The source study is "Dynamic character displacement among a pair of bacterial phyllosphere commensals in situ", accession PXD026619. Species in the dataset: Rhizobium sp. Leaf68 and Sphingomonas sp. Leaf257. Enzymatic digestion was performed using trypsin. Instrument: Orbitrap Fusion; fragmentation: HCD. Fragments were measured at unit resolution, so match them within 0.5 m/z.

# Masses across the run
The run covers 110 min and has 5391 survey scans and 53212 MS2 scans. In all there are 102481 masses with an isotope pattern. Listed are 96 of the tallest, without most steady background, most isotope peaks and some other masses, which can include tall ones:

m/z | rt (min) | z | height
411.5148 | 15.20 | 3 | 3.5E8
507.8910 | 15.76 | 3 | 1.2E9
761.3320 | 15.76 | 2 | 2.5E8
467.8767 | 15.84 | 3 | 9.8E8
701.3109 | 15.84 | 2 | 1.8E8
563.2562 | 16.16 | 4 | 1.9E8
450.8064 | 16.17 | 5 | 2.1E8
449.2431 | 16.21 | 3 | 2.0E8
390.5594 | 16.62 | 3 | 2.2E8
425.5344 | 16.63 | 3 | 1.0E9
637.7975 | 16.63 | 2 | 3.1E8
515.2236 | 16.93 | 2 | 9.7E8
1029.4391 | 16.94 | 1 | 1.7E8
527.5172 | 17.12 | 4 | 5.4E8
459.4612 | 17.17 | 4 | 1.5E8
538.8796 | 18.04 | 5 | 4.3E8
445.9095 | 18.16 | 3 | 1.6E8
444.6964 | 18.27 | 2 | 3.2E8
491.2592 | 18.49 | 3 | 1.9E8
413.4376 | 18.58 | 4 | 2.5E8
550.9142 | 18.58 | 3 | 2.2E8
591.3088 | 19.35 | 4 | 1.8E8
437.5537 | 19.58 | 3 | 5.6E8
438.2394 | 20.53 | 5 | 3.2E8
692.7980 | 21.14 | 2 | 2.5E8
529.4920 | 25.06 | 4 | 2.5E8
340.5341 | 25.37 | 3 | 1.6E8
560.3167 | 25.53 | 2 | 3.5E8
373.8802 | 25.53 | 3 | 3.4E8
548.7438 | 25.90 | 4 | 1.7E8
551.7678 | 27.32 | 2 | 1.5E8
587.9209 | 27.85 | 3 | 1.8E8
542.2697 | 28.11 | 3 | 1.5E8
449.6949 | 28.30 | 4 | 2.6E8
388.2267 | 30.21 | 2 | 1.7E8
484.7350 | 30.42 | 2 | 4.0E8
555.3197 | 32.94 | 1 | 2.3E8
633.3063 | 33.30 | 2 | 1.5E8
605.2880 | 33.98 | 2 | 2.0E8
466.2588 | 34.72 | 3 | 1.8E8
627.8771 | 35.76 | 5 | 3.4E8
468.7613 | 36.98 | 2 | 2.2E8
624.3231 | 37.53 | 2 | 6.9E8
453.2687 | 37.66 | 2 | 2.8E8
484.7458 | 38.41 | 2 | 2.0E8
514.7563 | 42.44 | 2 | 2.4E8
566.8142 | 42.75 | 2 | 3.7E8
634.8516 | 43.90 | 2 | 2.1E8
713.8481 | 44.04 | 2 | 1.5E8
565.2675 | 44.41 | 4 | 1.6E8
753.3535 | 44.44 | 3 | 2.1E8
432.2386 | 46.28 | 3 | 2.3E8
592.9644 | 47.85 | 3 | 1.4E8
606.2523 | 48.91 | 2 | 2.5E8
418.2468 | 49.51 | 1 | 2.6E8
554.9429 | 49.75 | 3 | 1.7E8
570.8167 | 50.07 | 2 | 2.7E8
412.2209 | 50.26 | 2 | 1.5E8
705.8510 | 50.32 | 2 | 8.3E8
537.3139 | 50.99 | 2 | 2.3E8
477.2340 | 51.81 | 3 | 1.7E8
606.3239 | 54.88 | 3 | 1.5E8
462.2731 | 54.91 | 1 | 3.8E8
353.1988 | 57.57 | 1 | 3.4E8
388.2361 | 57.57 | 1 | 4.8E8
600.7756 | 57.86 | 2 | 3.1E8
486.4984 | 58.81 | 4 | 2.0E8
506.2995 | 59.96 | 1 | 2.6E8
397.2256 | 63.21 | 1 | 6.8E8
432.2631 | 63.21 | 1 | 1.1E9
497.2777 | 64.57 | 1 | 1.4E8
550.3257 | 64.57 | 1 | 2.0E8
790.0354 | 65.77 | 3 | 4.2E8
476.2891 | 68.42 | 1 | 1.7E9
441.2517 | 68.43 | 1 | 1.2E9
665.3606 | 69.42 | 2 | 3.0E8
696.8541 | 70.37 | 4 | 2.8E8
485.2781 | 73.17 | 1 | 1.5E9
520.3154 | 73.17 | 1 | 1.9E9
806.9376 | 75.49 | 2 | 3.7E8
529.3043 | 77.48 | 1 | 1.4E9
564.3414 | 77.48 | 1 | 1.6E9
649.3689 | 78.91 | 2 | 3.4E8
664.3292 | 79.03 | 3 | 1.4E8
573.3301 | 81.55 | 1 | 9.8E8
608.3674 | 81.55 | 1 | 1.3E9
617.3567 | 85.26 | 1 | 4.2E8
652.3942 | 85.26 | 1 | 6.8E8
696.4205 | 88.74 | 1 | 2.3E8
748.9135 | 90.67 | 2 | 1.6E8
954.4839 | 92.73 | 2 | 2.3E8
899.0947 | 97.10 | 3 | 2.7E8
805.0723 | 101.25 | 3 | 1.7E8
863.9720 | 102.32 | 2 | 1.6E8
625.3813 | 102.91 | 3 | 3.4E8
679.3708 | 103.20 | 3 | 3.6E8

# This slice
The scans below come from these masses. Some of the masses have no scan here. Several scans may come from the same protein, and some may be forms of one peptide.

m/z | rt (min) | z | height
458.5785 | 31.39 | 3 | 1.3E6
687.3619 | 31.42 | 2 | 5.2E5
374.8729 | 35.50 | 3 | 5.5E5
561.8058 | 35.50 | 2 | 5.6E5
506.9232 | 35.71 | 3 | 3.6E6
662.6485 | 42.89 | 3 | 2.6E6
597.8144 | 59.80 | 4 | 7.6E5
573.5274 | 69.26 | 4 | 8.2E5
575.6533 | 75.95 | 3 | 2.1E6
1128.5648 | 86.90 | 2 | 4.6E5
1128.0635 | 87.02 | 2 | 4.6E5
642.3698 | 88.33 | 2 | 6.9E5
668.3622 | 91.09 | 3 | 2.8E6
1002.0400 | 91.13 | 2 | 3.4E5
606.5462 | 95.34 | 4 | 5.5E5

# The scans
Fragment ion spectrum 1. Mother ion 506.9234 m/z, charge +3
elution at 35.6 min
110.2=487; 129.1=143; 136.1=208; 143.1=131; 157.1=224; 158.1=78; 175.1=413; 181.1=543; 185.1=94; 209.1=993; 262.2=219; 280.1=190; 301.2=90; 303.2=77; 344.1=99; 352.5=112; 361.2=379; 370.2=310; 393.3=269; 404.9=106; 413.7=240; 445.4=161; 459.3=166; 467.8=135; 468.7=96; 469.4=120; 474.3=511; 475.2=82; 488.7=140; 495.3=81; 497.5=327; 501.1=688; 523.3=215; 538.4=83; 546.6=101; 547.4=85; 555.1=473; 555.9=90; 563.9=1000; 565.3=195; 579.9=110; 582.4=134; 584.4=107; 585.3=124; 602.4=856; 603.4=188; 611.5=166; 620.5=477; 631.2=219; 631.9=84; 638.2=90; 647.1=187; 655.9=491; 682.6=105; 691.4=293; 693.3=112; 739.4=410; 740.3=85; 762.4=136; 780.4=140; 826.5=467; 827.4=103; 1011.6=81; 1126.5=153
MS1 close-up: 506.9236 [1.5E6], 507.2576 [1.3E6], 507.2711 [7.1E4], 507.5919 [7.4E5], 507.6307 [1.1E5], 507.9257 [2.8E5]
Likeliest peptide: HAALN[Deamidated]GQSHQLWR
Chance of being right: 0.98
Other contenders: none in contention
Protein: SufD family Fe-S cluster assembly protein (N4G62_07760, A0ABU5LQC2, Sphingomonas sanguinis)
Fragment matches: 110.2 imm H, 157.1 y(1)-H2O+, 175.1 y(1)+, 181.1 a(2)+, 209.1 b(2)+, 262.2 b(3)-H2O+, 280.1 b(3)+, 344.1 y(2)-NH3+, 361.2 y(2)+, 370.2 y(5)++, 393.3 b(4)+, 404.9 y(6)-H2O++, 413.7 y(6)++, 459.3 b(9)++, 474.3 y(3)+, 475.2 y(3)+ isotope, 501.1 prec-H2O+++, 523.3 b(10)++, 563.9 y(9)++, 565.3 b(6)+, 579.9 b(11)++, 584.4 y(4)-H2O+, 602.4 y(4)+, 603.4 y(4)+ isotope, 611.5 y(10)-H2O++, 620.5 y(10)++, 655.9 y(11)++, 691.4 y(12)++, 693.3 b(7)+, 739.4 y(5)+, 740.3 y(5)+ isotope, 762.4 b(8)-H2O+, 780.4 b(8)+, 826.5 y(6)+, 827.4 y(6)+ isotope, 1011.6 y(8)+, 1126.5 y(9)+

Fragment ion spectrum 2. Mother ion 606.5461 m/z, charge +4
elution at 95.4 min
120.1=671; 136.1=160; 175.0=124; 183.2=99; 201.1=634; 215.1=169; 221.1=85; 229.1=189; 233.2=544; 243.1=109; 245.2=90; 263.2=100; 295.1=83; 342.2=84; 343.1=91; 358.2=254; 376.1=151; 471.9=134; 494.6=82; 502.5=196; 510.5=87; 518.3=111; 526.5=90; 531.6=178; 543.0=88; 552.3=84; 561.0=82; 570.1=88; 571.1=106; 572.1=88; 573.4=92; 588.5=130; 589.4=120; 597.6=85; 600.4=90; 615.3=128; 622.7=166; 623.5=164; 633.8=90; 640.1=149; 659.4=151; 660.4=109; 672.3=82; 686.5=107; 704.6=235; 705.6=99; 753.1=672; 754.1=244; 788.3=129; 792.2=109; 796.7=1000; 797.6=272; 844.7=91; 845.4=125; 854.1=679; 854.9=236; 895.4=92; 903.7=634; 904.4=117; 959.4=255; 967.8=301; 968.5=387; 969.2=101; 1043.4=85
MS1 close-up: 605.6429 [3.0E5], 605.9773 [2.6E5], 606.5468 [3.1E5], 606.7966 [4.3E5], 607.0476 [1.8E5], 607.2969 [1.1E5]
Likeliest peptide: LFDIEVDSPYSHWFVC[Carbamidomethyl]RPR
Chance of being right: 0.98
Other contenders: none in contention
Protein: LysR family transcriptional regulator (HKX05_11795, A0A7Y7URA2, Sphingomonas sanguinis)
Fragment matches: 120.1 imm F, 136.1 imm Y, 175.0 y(1)+, 233.2 a(2)+, 243.1 b(2)-H2O+, 358.2 b(3)-H2O+, 376.1 b(3)+, 588.5 y(4)+, 600.4 b(5)-H2O+, 622.7 y(9)++, 633.8 b(11)++, 704.6 y(10)++, 753.1 y(11)++, 796.7 y(12)++, 854.1 y(13)++, 903.7 y(14)++, 967.8 y(15)++

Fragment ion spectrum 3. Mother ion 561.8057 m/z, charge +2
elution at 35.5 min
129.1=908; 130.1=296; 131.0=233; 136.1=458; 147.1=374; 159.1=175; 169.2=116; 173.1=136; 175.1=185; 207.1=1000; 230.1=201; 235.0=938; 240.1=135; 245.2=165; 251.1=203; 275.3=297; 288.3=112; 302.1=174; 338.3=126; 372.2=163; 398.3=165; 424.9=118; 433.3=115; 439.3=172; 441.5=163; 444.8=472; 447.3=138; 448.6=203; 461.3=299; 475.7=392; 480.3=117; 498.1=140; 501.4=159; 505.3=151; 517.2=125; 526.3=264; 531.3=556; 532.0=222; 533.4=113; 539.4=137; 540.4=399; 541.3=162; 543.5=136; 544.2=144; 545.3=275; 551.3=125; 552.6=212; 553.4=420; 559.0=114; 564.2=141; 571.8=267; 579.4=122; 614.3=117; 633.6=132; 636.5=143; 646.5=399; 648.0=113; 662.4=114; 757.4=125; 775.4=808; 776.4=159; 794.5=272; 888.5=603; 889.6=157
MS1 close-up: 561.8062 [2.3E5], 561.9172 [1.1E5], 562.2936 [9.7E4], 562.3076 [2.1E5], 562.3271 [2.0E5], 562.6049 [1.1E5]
Likeliest peptide: AYIEELEKK
Chance of being right: 0.98
Other contenders: none in contention
Protein: UvrABC system protein B (uvrB, A0A7Y7QX58, Sphingomonas sanguinis)
Fragment matches: 129.1 y(1)-H2O+, 136.1 imm Y, 147.1 y(1)+, 207.1 a(2)+, 235.0 b(2)+, 275.3 y(2)+, 444.8 y(7)++, 517.2 y(4)+ or y(8)-H2O++, 526.3 y(8)++, 646.5 y(5)+, 757.4 y(6)-H2O+, 775.4 y(6)+, 776.4 y(6)+ isotope, 888.5 y(7)+, 889.6 y(7)+ isotope

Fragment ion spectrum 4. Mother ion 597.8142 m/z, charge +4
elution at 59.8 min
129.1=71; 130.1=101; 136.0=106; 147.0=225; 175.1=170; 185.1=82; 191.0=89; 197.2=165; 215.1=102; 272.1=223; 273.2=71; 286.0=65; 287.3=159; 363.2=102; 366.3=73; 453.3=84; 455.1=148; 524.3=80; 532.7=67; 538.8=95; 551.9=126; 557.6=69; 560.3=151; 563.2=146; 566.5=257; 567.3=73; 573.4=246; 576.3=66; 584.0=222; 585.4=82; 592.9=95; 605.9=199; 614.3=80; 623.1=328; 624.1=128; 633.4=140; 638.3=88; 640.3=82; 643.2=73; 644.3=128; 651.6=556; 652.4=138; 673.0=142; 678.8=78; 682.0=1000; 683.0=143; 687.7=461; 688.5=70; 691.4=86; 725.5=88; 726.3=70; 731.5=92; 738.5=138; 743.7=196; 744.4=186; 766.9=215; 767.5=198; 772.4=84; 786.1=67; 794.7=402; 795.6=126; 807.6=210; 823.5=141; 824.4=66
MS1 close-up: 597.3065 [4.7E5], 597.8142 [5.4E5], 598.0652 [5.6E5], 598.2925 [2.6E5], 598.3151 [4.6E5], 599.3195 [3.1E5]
Likeliest peptide: QLENEELGLPVHEQKAPIMGR
Chance of being right: 0.99
Other contenders: none in contention
Protein: UvrABC system protein B (uvrB, A0A7Y7QX58, Sphingomonas sanguinis)
Fragment matches: 175.1 y(1)+, 363.2 y(3)+, 573.4 y(5)+, 584.0 y(10)++, 614.3 b(5)+, 633.4 y(11)++, 644.3 y(6)+, 682.0 y(12)++, 725.5 b(6)-H2O+, 738.5 y(13)++, 766.9 y(14)++, 772.4 y(7)+, 823.5 y(15)++

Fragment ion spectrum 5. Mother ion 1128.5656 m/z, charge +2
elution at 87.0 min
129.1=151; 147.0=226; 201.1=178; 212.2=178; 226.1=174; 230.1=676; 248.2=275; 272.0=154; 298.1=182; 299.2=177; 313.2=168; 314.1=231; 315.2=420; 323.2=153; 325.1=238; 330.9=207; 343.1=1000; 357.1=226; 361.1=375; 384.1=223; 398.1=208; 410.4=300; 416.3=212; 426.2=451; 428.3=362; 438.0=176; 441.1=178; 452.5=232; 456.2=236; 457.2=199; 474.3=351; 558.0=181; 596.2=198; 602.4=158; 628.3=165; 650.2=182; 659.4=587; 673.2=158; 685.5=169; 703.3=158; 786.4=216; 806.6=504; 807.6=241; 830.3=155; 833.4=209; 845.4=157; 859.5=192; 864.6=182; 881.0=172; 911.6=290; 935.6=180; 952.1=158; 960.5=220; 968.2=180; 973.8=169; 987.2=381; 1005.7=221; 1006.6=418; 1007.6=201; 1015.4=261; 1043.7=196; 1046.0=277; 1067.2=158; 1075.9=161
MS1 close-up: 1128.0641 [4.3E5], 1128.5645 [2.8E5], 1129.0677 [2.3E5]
Likeliest peptide: IDGGITQTGDGAYAEFGGALLTK at M+1
Chance of being right: 0.99
Other contenders: none in contention
Protein: SufD family Fe-S cluster assembly protein (N4G62_07760, A0ABU5LQC2, Sphingomonas sanguinis)
Fragment matches: 129.1 y(1)-H2O+, 147.0 y(1)+, 201.1 a(2)+, 230.1 y(2)-H2O+, 248.2 y(2)+, 315.2 a(4)+, 325.1 b(4)-H2O+, 343.1 b(4)+, 361.1 y(3)+, 428.3 a(5)+, 456.2 b(5)+, 474.3 y(4)+, 602.4 y(6)+, 659.4 y(7)+, 786.4 b(8)+, 806.6 y(8)+, 807.6 y(8)+ isotope, 935.6 y(9)+, 1006.6 y(10)+, 1007.6 y(10)+ isotope, 1015.4 b(11)+

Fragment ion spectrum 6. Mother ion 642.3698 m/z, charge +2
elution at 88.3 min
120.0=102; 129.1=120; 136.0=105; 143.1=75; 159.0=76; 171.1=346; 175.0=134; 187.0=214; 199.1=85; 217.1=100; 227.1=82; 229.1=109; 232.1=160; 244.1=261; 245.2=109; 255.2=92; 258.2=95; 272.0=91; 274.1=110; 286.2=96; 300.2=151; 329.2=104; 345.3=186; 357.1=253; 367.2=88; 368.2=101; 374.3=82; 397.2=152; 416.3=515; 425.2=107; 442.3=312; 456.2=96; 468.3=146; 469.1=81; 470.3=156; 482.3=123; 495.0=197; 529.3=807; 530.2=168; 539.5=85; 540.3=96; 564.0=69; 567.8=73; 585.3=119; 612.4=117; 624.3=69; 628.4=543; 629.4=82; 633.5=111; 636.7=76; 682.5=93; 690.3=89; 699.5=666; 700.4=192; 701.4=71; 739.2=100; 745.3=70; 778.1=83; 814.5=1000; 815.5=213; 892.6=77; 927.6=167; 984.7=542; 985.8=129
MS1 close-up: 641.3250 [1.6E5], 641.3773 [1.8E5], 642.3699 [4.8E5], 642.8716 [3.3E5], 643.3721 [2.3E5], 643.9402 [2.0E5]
Likeliest peptide: LGEGLDAVIALGR
Chance of being right: 0.99
Other contenders: none in contention
Protein: LysR family transcriptional regulator (HKX05_11795, A0A7Y7URA2, Sphingomonas sanguinis)
Fragment matches: 143.1 a(2)+, 171.1 b(2)+, 175.0 y(1)+, 232.1 y(2)+, 300.2 b(3)+, 329.2 a(4)+, 345.3 y(3)+, 357.1 b(4)+, 416.3 y(4)+, 442.3 a(5)+, 470.3 b(5)+, 529.3 y(5)+, 530.2 y(5)+ isotope, 585.3 b(6)+, 628.4 y(6)+, 629.4 y(6)+ isotope, 633.5 prec-H2O++, 699.5 y(7)+, 700.4 y(7)+ isotope, 814.5 y(8)+, 815.5 y(8)+ isotope, 927.6 y(9)+, 984.7 y(10)+, 985.8 y(10)+ isotope

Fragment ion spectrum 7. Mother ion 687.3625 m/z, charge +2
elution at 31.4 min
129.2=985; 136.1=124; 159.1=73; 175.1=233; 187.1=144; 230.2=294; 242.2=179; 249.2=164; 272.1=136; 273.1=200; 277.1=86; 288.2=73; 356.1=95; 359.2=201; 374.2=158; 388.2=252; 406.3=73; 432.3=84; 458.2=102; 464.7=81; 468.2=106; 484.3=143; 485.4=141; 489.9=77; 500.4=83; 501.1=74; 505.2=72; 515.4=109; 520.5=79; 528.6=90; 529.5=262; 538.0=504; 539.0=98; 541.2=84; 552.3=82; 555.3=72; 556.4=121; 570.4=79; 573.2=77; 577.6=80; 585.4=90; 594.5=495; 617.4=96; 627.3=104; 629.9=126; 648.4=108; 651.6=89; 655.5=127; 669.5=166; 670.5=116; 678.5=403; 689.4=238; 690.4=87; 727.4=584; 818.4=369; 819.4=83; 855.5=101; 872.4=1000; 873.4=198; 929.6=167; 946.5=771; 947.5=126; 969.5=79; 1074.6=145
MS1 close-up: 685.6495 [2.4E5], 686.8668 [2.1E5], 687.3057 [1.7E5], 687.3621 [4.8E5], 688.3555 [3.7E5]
Likeliest peptide: GELKQEC[Carbamidomethyl]AVALR
Chance of being right: 0.99
Other contenders: none in contention
Protein: SufD family Fe-S cluster assembly protein (N4G62_07760, A0ABU5LQC2, Sphingomonas sanguinis)
Fragment matches: 159.1 a(2)+, 175.1 y(1)+, 187.1 b(2)+, 272.1 a(3)+, 288.2 y(2)+, 359.2 y(3)+, 458.2 y(4)+, 529.5 y(5)+, 538.0 y(9)++, 556.4 b(5)+, 594.5 y(10)++, 678.5 prec-H2O++, 689.4 y(6)+, 690.4 y(6)+ isotope, 818.4 y(7)+, 819.4 y(7)+ isotope, 946.5 y(8)+, 947.5 y(8)+ isotope, 1074.6 y(9)+

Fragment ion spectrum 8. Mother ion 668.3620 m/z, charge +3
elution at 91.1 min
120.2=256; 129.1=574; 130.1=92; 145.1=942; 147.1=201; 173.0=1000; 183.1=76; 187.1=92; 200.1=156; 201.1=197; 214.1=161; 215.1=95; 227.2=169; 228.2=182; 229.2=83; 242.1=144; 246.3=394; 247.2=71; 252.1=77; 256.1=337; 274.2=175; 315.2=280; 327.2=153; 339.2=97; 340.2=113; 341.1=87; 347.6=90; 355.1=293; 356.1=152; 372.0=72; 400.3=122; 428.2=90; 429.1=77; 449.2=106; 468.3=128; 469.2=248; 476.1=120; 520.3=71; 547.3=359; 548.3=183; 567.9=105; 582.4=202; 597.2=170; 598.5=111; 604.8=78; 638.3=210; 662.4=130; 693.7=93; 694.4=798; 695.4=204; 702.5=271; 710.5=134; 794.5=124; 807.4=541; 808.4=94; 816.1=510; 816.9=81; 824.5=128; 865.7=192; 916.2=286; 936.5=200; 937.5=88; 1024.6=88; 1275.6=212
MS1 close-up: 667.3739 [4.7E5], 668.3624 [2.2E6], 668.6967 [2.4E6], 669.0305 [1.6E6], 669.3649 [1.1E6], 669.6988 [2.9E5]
Likeliest peptide: TATVNLKPELEIFADDVK
Chance of being right: 0.99
Other contenders: none in contention
Protein: SufD family Fe-S cluster assembly protein (N4G62_07760, A0ABU5LQC2, Sphingomonas sanguinis)
Fragment matches: 120.2 imm F, 129.1 y(1)-H2O+, 145.1 a(2)+, 147.1 y(1)+, 173.0 b(2)+, 228.2 y(2)-H2O+, 246.3 y(2)+, 256.1 b(3)-H2O+, 274.2 b(3)+, 347.6 y(6)++, 355.1 b(4)-H2O+, 476.1 y(4)+, 547.3 y(5)+, 582.4 b(6)-H2O+, 638.3 y(11)++, 662.4 prec-H2O+++, 694.4 y(6)+, 695.4 y(6)+ isotope, 702.5 y(12)++, 807.4 y(7)+, 808.4 y(7)+ isotope, 816.1 y(14)++, 865.7 y(15)++, 916.2 y(16)++, 936.5 y(8)+, 937.5 y(8)+ isotope, 1275.6 y(11)+

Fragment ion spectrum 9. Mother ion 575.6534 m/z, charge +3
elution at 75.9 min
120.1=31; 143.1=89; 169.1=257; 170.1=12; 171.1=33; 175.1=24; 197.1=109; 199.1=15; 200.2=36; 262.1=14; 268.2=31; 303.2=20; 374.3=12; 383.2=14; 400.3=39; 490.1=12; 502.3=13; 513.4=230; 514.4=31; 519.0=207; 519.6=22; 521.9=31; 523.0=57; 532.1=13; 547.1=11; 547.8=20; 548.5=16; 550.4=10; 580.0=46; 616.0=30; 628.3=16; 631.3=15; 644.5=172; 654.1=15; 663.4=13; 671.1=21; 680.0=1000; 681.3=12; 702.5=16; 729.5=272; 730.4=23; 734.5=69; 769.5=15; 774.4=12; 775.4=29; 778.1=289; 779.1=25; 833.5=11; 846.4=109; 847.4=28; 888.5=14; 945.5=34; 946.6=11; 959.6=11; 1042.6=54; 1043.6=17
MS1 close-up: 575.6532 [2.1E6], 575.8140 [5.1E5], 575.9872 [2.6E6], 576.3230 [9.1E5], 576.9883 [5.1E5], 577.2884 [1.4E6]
Likeliest peptide: AVPVAGADRFLDLPGAR
Chance of being right: 0.99
Other contenders: none in contention
Protein: SufD family Fe-S cluster assembly protein (N4G62_07760, A0ABU5LQC2, Sphingomonas sanguinis)
Fragment matches: 120.1 imm F, 143.1 a(2)+, 171.1 b(2)+, 175.1 y(1)+, 268.2 b(3)+, 303.2 y(3)+, 400.3 y(4)+, 513.4 y(5)+, 514.4 y(5)+ isotope, 519.0 y(15)+++, 523.0 y(9)++, 616.0 y(11)++, 644.5 y(12)++, 671.1 y(13)-H2O++, 680.0 y(13)++, 729.5 y(14)++, 778.1 y(15)++

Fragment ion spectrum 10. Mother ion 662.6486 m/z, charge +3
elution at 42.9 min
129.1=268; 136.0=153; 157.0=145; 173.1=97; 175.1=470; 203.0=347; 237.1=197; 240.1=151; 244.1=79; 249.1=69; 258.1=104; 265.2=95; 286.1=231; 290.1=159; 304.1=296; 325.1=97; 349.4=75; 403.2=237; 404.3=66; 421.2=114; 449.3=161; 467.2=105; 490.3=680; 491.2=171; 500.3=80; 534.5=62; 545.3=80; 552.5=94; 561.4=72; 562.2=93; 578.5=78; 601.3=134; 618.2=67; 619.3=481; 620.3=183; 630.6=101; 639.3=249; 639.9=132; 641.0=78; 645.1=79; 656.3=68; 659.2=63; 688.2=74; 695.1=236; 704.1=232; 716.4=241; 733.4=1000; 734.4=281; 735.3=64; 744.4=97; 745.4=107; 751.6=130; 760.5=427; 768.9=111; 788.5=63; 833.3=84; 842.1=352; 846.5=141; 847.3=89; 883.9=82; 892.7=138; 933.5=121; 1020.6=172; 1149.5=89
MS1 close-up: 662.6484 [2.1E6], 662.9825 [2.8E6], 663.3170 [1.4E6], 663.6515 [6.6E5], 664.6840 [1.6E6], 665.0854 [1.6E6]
Likeliest peptide: SDTYIEKESSINESIDR
Chance of being right: 0.99
Other contenders: none in contention
Protein: UvrABC system protein B (uvrB, A0A7Y7QX58, Sphingomonas sanguinis)
Fragment matches: 136.0 imm Y, 175.1 y(1)+, 203.0 b(2)+, 286.1 b(3)-H2O+, 290.1 y(2)+, 304.1 b(3)+, 403.2 y(3)+, 404.3 y(3)+ isotope, 467.2 b(4)+, 490.3 y(4)+, 491.2 y(4)+ isotope, 601.3 y(5)-H2O+, 618.2 b(11)-H2O++, 619.3 y(5)+, 620.3 y(5)+ isotope, 639.3 y(11)++, 704.1 y(12)++, 733.4 y(6)+, 734.4 y(6)+ isotope, 760.5 y(13)++, 842.1 y(14)++, 846.5 y(7)+, 847.3 y(7)+ isotope, 892.7 y(15)++, 933.5 y(8)+, 1020.6 y(9)+, 1149.5 y(10)+

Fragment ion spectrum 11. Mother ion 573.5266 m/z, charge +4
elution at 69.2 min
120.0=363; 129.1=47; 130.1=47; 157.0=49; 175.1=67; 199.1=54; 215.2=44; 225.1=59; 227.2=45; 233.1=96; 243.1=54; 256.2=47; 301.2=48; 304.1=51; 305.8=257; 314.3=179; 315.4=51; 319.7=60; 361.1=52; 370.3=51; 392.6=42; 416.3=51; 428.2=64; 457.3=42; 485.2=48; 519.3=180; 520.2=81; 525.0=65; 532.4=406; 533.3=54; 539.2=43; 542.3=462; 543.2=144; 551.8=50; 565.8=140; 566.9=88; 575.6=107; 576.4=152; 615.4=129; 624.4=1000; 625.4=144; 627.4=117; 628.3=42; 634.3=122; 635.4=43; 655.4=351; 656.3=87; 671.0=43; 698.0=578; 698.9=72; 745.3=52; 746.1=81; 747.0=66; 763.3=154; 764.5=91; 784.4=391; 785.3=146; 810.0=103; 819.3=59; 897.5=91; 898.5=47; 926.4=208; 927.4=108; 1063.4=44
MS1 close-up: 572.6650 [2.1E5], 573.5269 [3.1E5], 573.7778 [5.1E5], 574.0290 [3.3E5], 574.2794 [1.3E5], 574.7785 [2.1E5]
Likeliest peptide: VRGDNLEIFPSHYEDSAWR
Chance of being right: 0.99
Other contenders: none in contention
Protein: UvrABC system protein B (uvrB, A0A7Y7QX58, Sphingomonas sanguinis)
Fragment matches: 120.0 imm F, 175.1 y(1)+, 256.2 b(2)+, 361.1 y(2)+, 428.2 b(4)+, 519.3 y(4)+, 520.2 y(4)+ isotope, 532.4 y(8)++, 542.3 b(5)+, 543.2 b(5)+ isotope, 575.6 y(9)++, 624.4 y(10)++, 627.4 a(6)+, 634.3 y(5)+, 635.4 y(5)+ isotope, 655.4 b(6)+, 656.3 b(6)+ isotope, 698.0 y(11)++, 763.3 y(6)+, 764.5 y(6)+ isotope, 784.4 b(7)+, 785.3 b(7)+ isotope, 810.0 y(13)-H2O++, 897.5 b(8)+, 898.5 b(8)+ isotope, 926.4 y(7)+, 927.4 y(7)+ isotope, 1063.4 y(8)+

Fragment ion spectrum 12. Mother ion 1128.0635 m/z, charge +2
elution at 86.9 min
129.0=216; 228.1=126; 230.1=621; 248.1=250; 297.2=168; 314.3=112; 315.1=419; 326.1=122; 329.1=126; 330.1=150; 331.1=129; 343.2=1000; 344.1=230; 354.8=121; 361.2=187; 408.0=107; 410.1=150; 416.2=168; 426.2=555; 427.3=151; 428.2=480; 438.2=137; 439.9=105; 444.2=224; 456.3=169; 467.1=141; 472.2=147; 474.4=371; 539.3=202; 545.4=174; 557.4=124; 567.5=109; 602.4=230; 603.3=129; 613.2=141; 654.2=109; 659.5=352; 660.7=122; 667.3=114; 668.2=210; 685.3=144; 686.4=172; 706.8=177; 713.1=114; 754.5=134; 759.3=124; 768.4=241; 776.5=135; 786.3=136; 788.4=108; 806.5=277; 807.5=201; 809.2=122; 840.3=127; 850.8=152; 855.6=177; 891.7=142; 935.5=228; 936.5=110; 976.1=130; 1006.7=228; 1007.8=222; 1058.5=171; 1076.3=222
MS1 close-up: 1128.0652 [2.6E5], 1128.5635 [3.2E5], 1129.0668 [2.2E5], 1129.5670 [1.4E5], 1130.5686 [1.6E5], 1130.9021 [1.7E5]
Likeliest peptide: IDGGITQTGDGAYAEFGGALLTK
Chance of being right: 0.99
Other contenders: none in contention
Protein: SufD family Fe-S cluster assembly protein (N4G62_07760, A0ABU5LQC2, Sphingomonas sanguinis)
Fragment matches: 248.1 y(2)+, 315.1 a(4)+, 343.2 b(4)+, 361.2 y(3)+, 428.2 a(5)+, 438.2 b(5)-H2O+, 456.3 b(5)+, 474.4 y(4)+, 539.3 b(6)-H2O+, 545.4 y(5)+, 557.4 b(6)+, 602.4 y(6)+, 659.5 y(7)+, 660.7 y(7)+ isotope, 685.3 b(7)+, 706.8 y(14)++, 768.4 b(8)-H2O+, 786.3 b(8)+ or y(16)++, 806.5 y(8)+, 935.5 y(9)+, 936.5 y(9)+ isotope, 1006.7 y(10)+

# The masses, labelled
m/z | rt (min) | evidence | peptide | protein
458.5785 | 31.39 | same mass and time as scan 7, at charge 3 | GELKQEC[Carbamidomethyl]AVALR | SufD family Fe-S cluster assembly protein (A0ABU5LQC2)
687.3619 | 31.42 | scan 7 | GELKQEC[Carbamidomethyl]AVALR | SufD family Fe-S cluster assembly protein (A0ABU5LQC2)
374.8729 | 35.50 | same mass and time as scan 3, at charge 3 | AYIEELEKK | uvrB
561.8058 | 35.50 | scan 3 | AYIEELEKK | uvrB
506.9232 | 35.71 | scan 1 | HAALN[Deamidated]GQSHQLWR | SufD family Fe-S cluster assembly protein (A0ABU5LQC2)
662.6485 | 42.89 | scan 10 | SDTYIEKESSINESIDR | uvrB
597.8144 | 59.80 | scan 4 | QLENEELGLPVHEQKAPIMGR | uvrB
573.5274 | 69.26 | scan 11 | VRGDNLEIFPSHYEDSAWR | uvrB
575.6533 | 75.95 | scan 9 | AVPVAGADRFLDLPGAR | SufD family Fe-S cluster assembly protein (A0ABU5LQC2)
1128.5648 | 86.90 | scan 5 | IDGGITQTGDGAYAEFGGALLTK at M+1 | SufD family Fe-S cluster assembly protein (A0ABU5LQC2)
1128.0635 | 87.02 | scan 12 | IDGGITQTGDGAYAEFGGALLTK | SufD family Fe-S cluster assembly protein (A0ABU5LQC2)
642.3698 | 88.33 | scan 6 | LGEGLDAVIALGR | LysR family transcriptional regulator (A0A7Y7URA2)
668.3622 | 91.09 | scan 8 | TATVNLKPELEIFADDVK | SufD family Fe-S cluster assembly protein (A0ABU5LQC2)
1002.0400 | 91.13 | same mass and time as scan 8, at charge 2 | TATVNLKPELEIFADDVK | SufD family Fe-S cluster assembly protein (A0ABU5LQC2)
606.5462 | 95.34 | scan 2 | LFDIEVDSPYSHWFVC[Carbamidomethyl]RPR | LysR family transcriptional regulator (A0A7Y7URA2)

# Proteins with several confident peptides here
- Scans 1, 5, 7, 8, 9 and 12: 5 peptides of SufD family Fe-S cluster assembly protein (N4G62_07760, A0ABU5LQC2, Sphingomonas sanguinis). These scans cover residues 32-48, 192-239 and 277-294 of its 359 residues.
- Scans 2 and 6: 2 peptides of LysR family transcriptional regulator (HKX05_11795, A0A7Y7URA2, Sphingomonas sanguinis). These scans cover residues 136-148 and 255-273 of its 296 residues.
- Scans 3, 4, 10 and 11: 4 peptides of UvrABC system protein B (uvrB, A0A7Y7QX58, Sphingomonas sanguinis). These scans cover residues 135-151, 225-243, 654-662 and 684-704 of its 730 residues.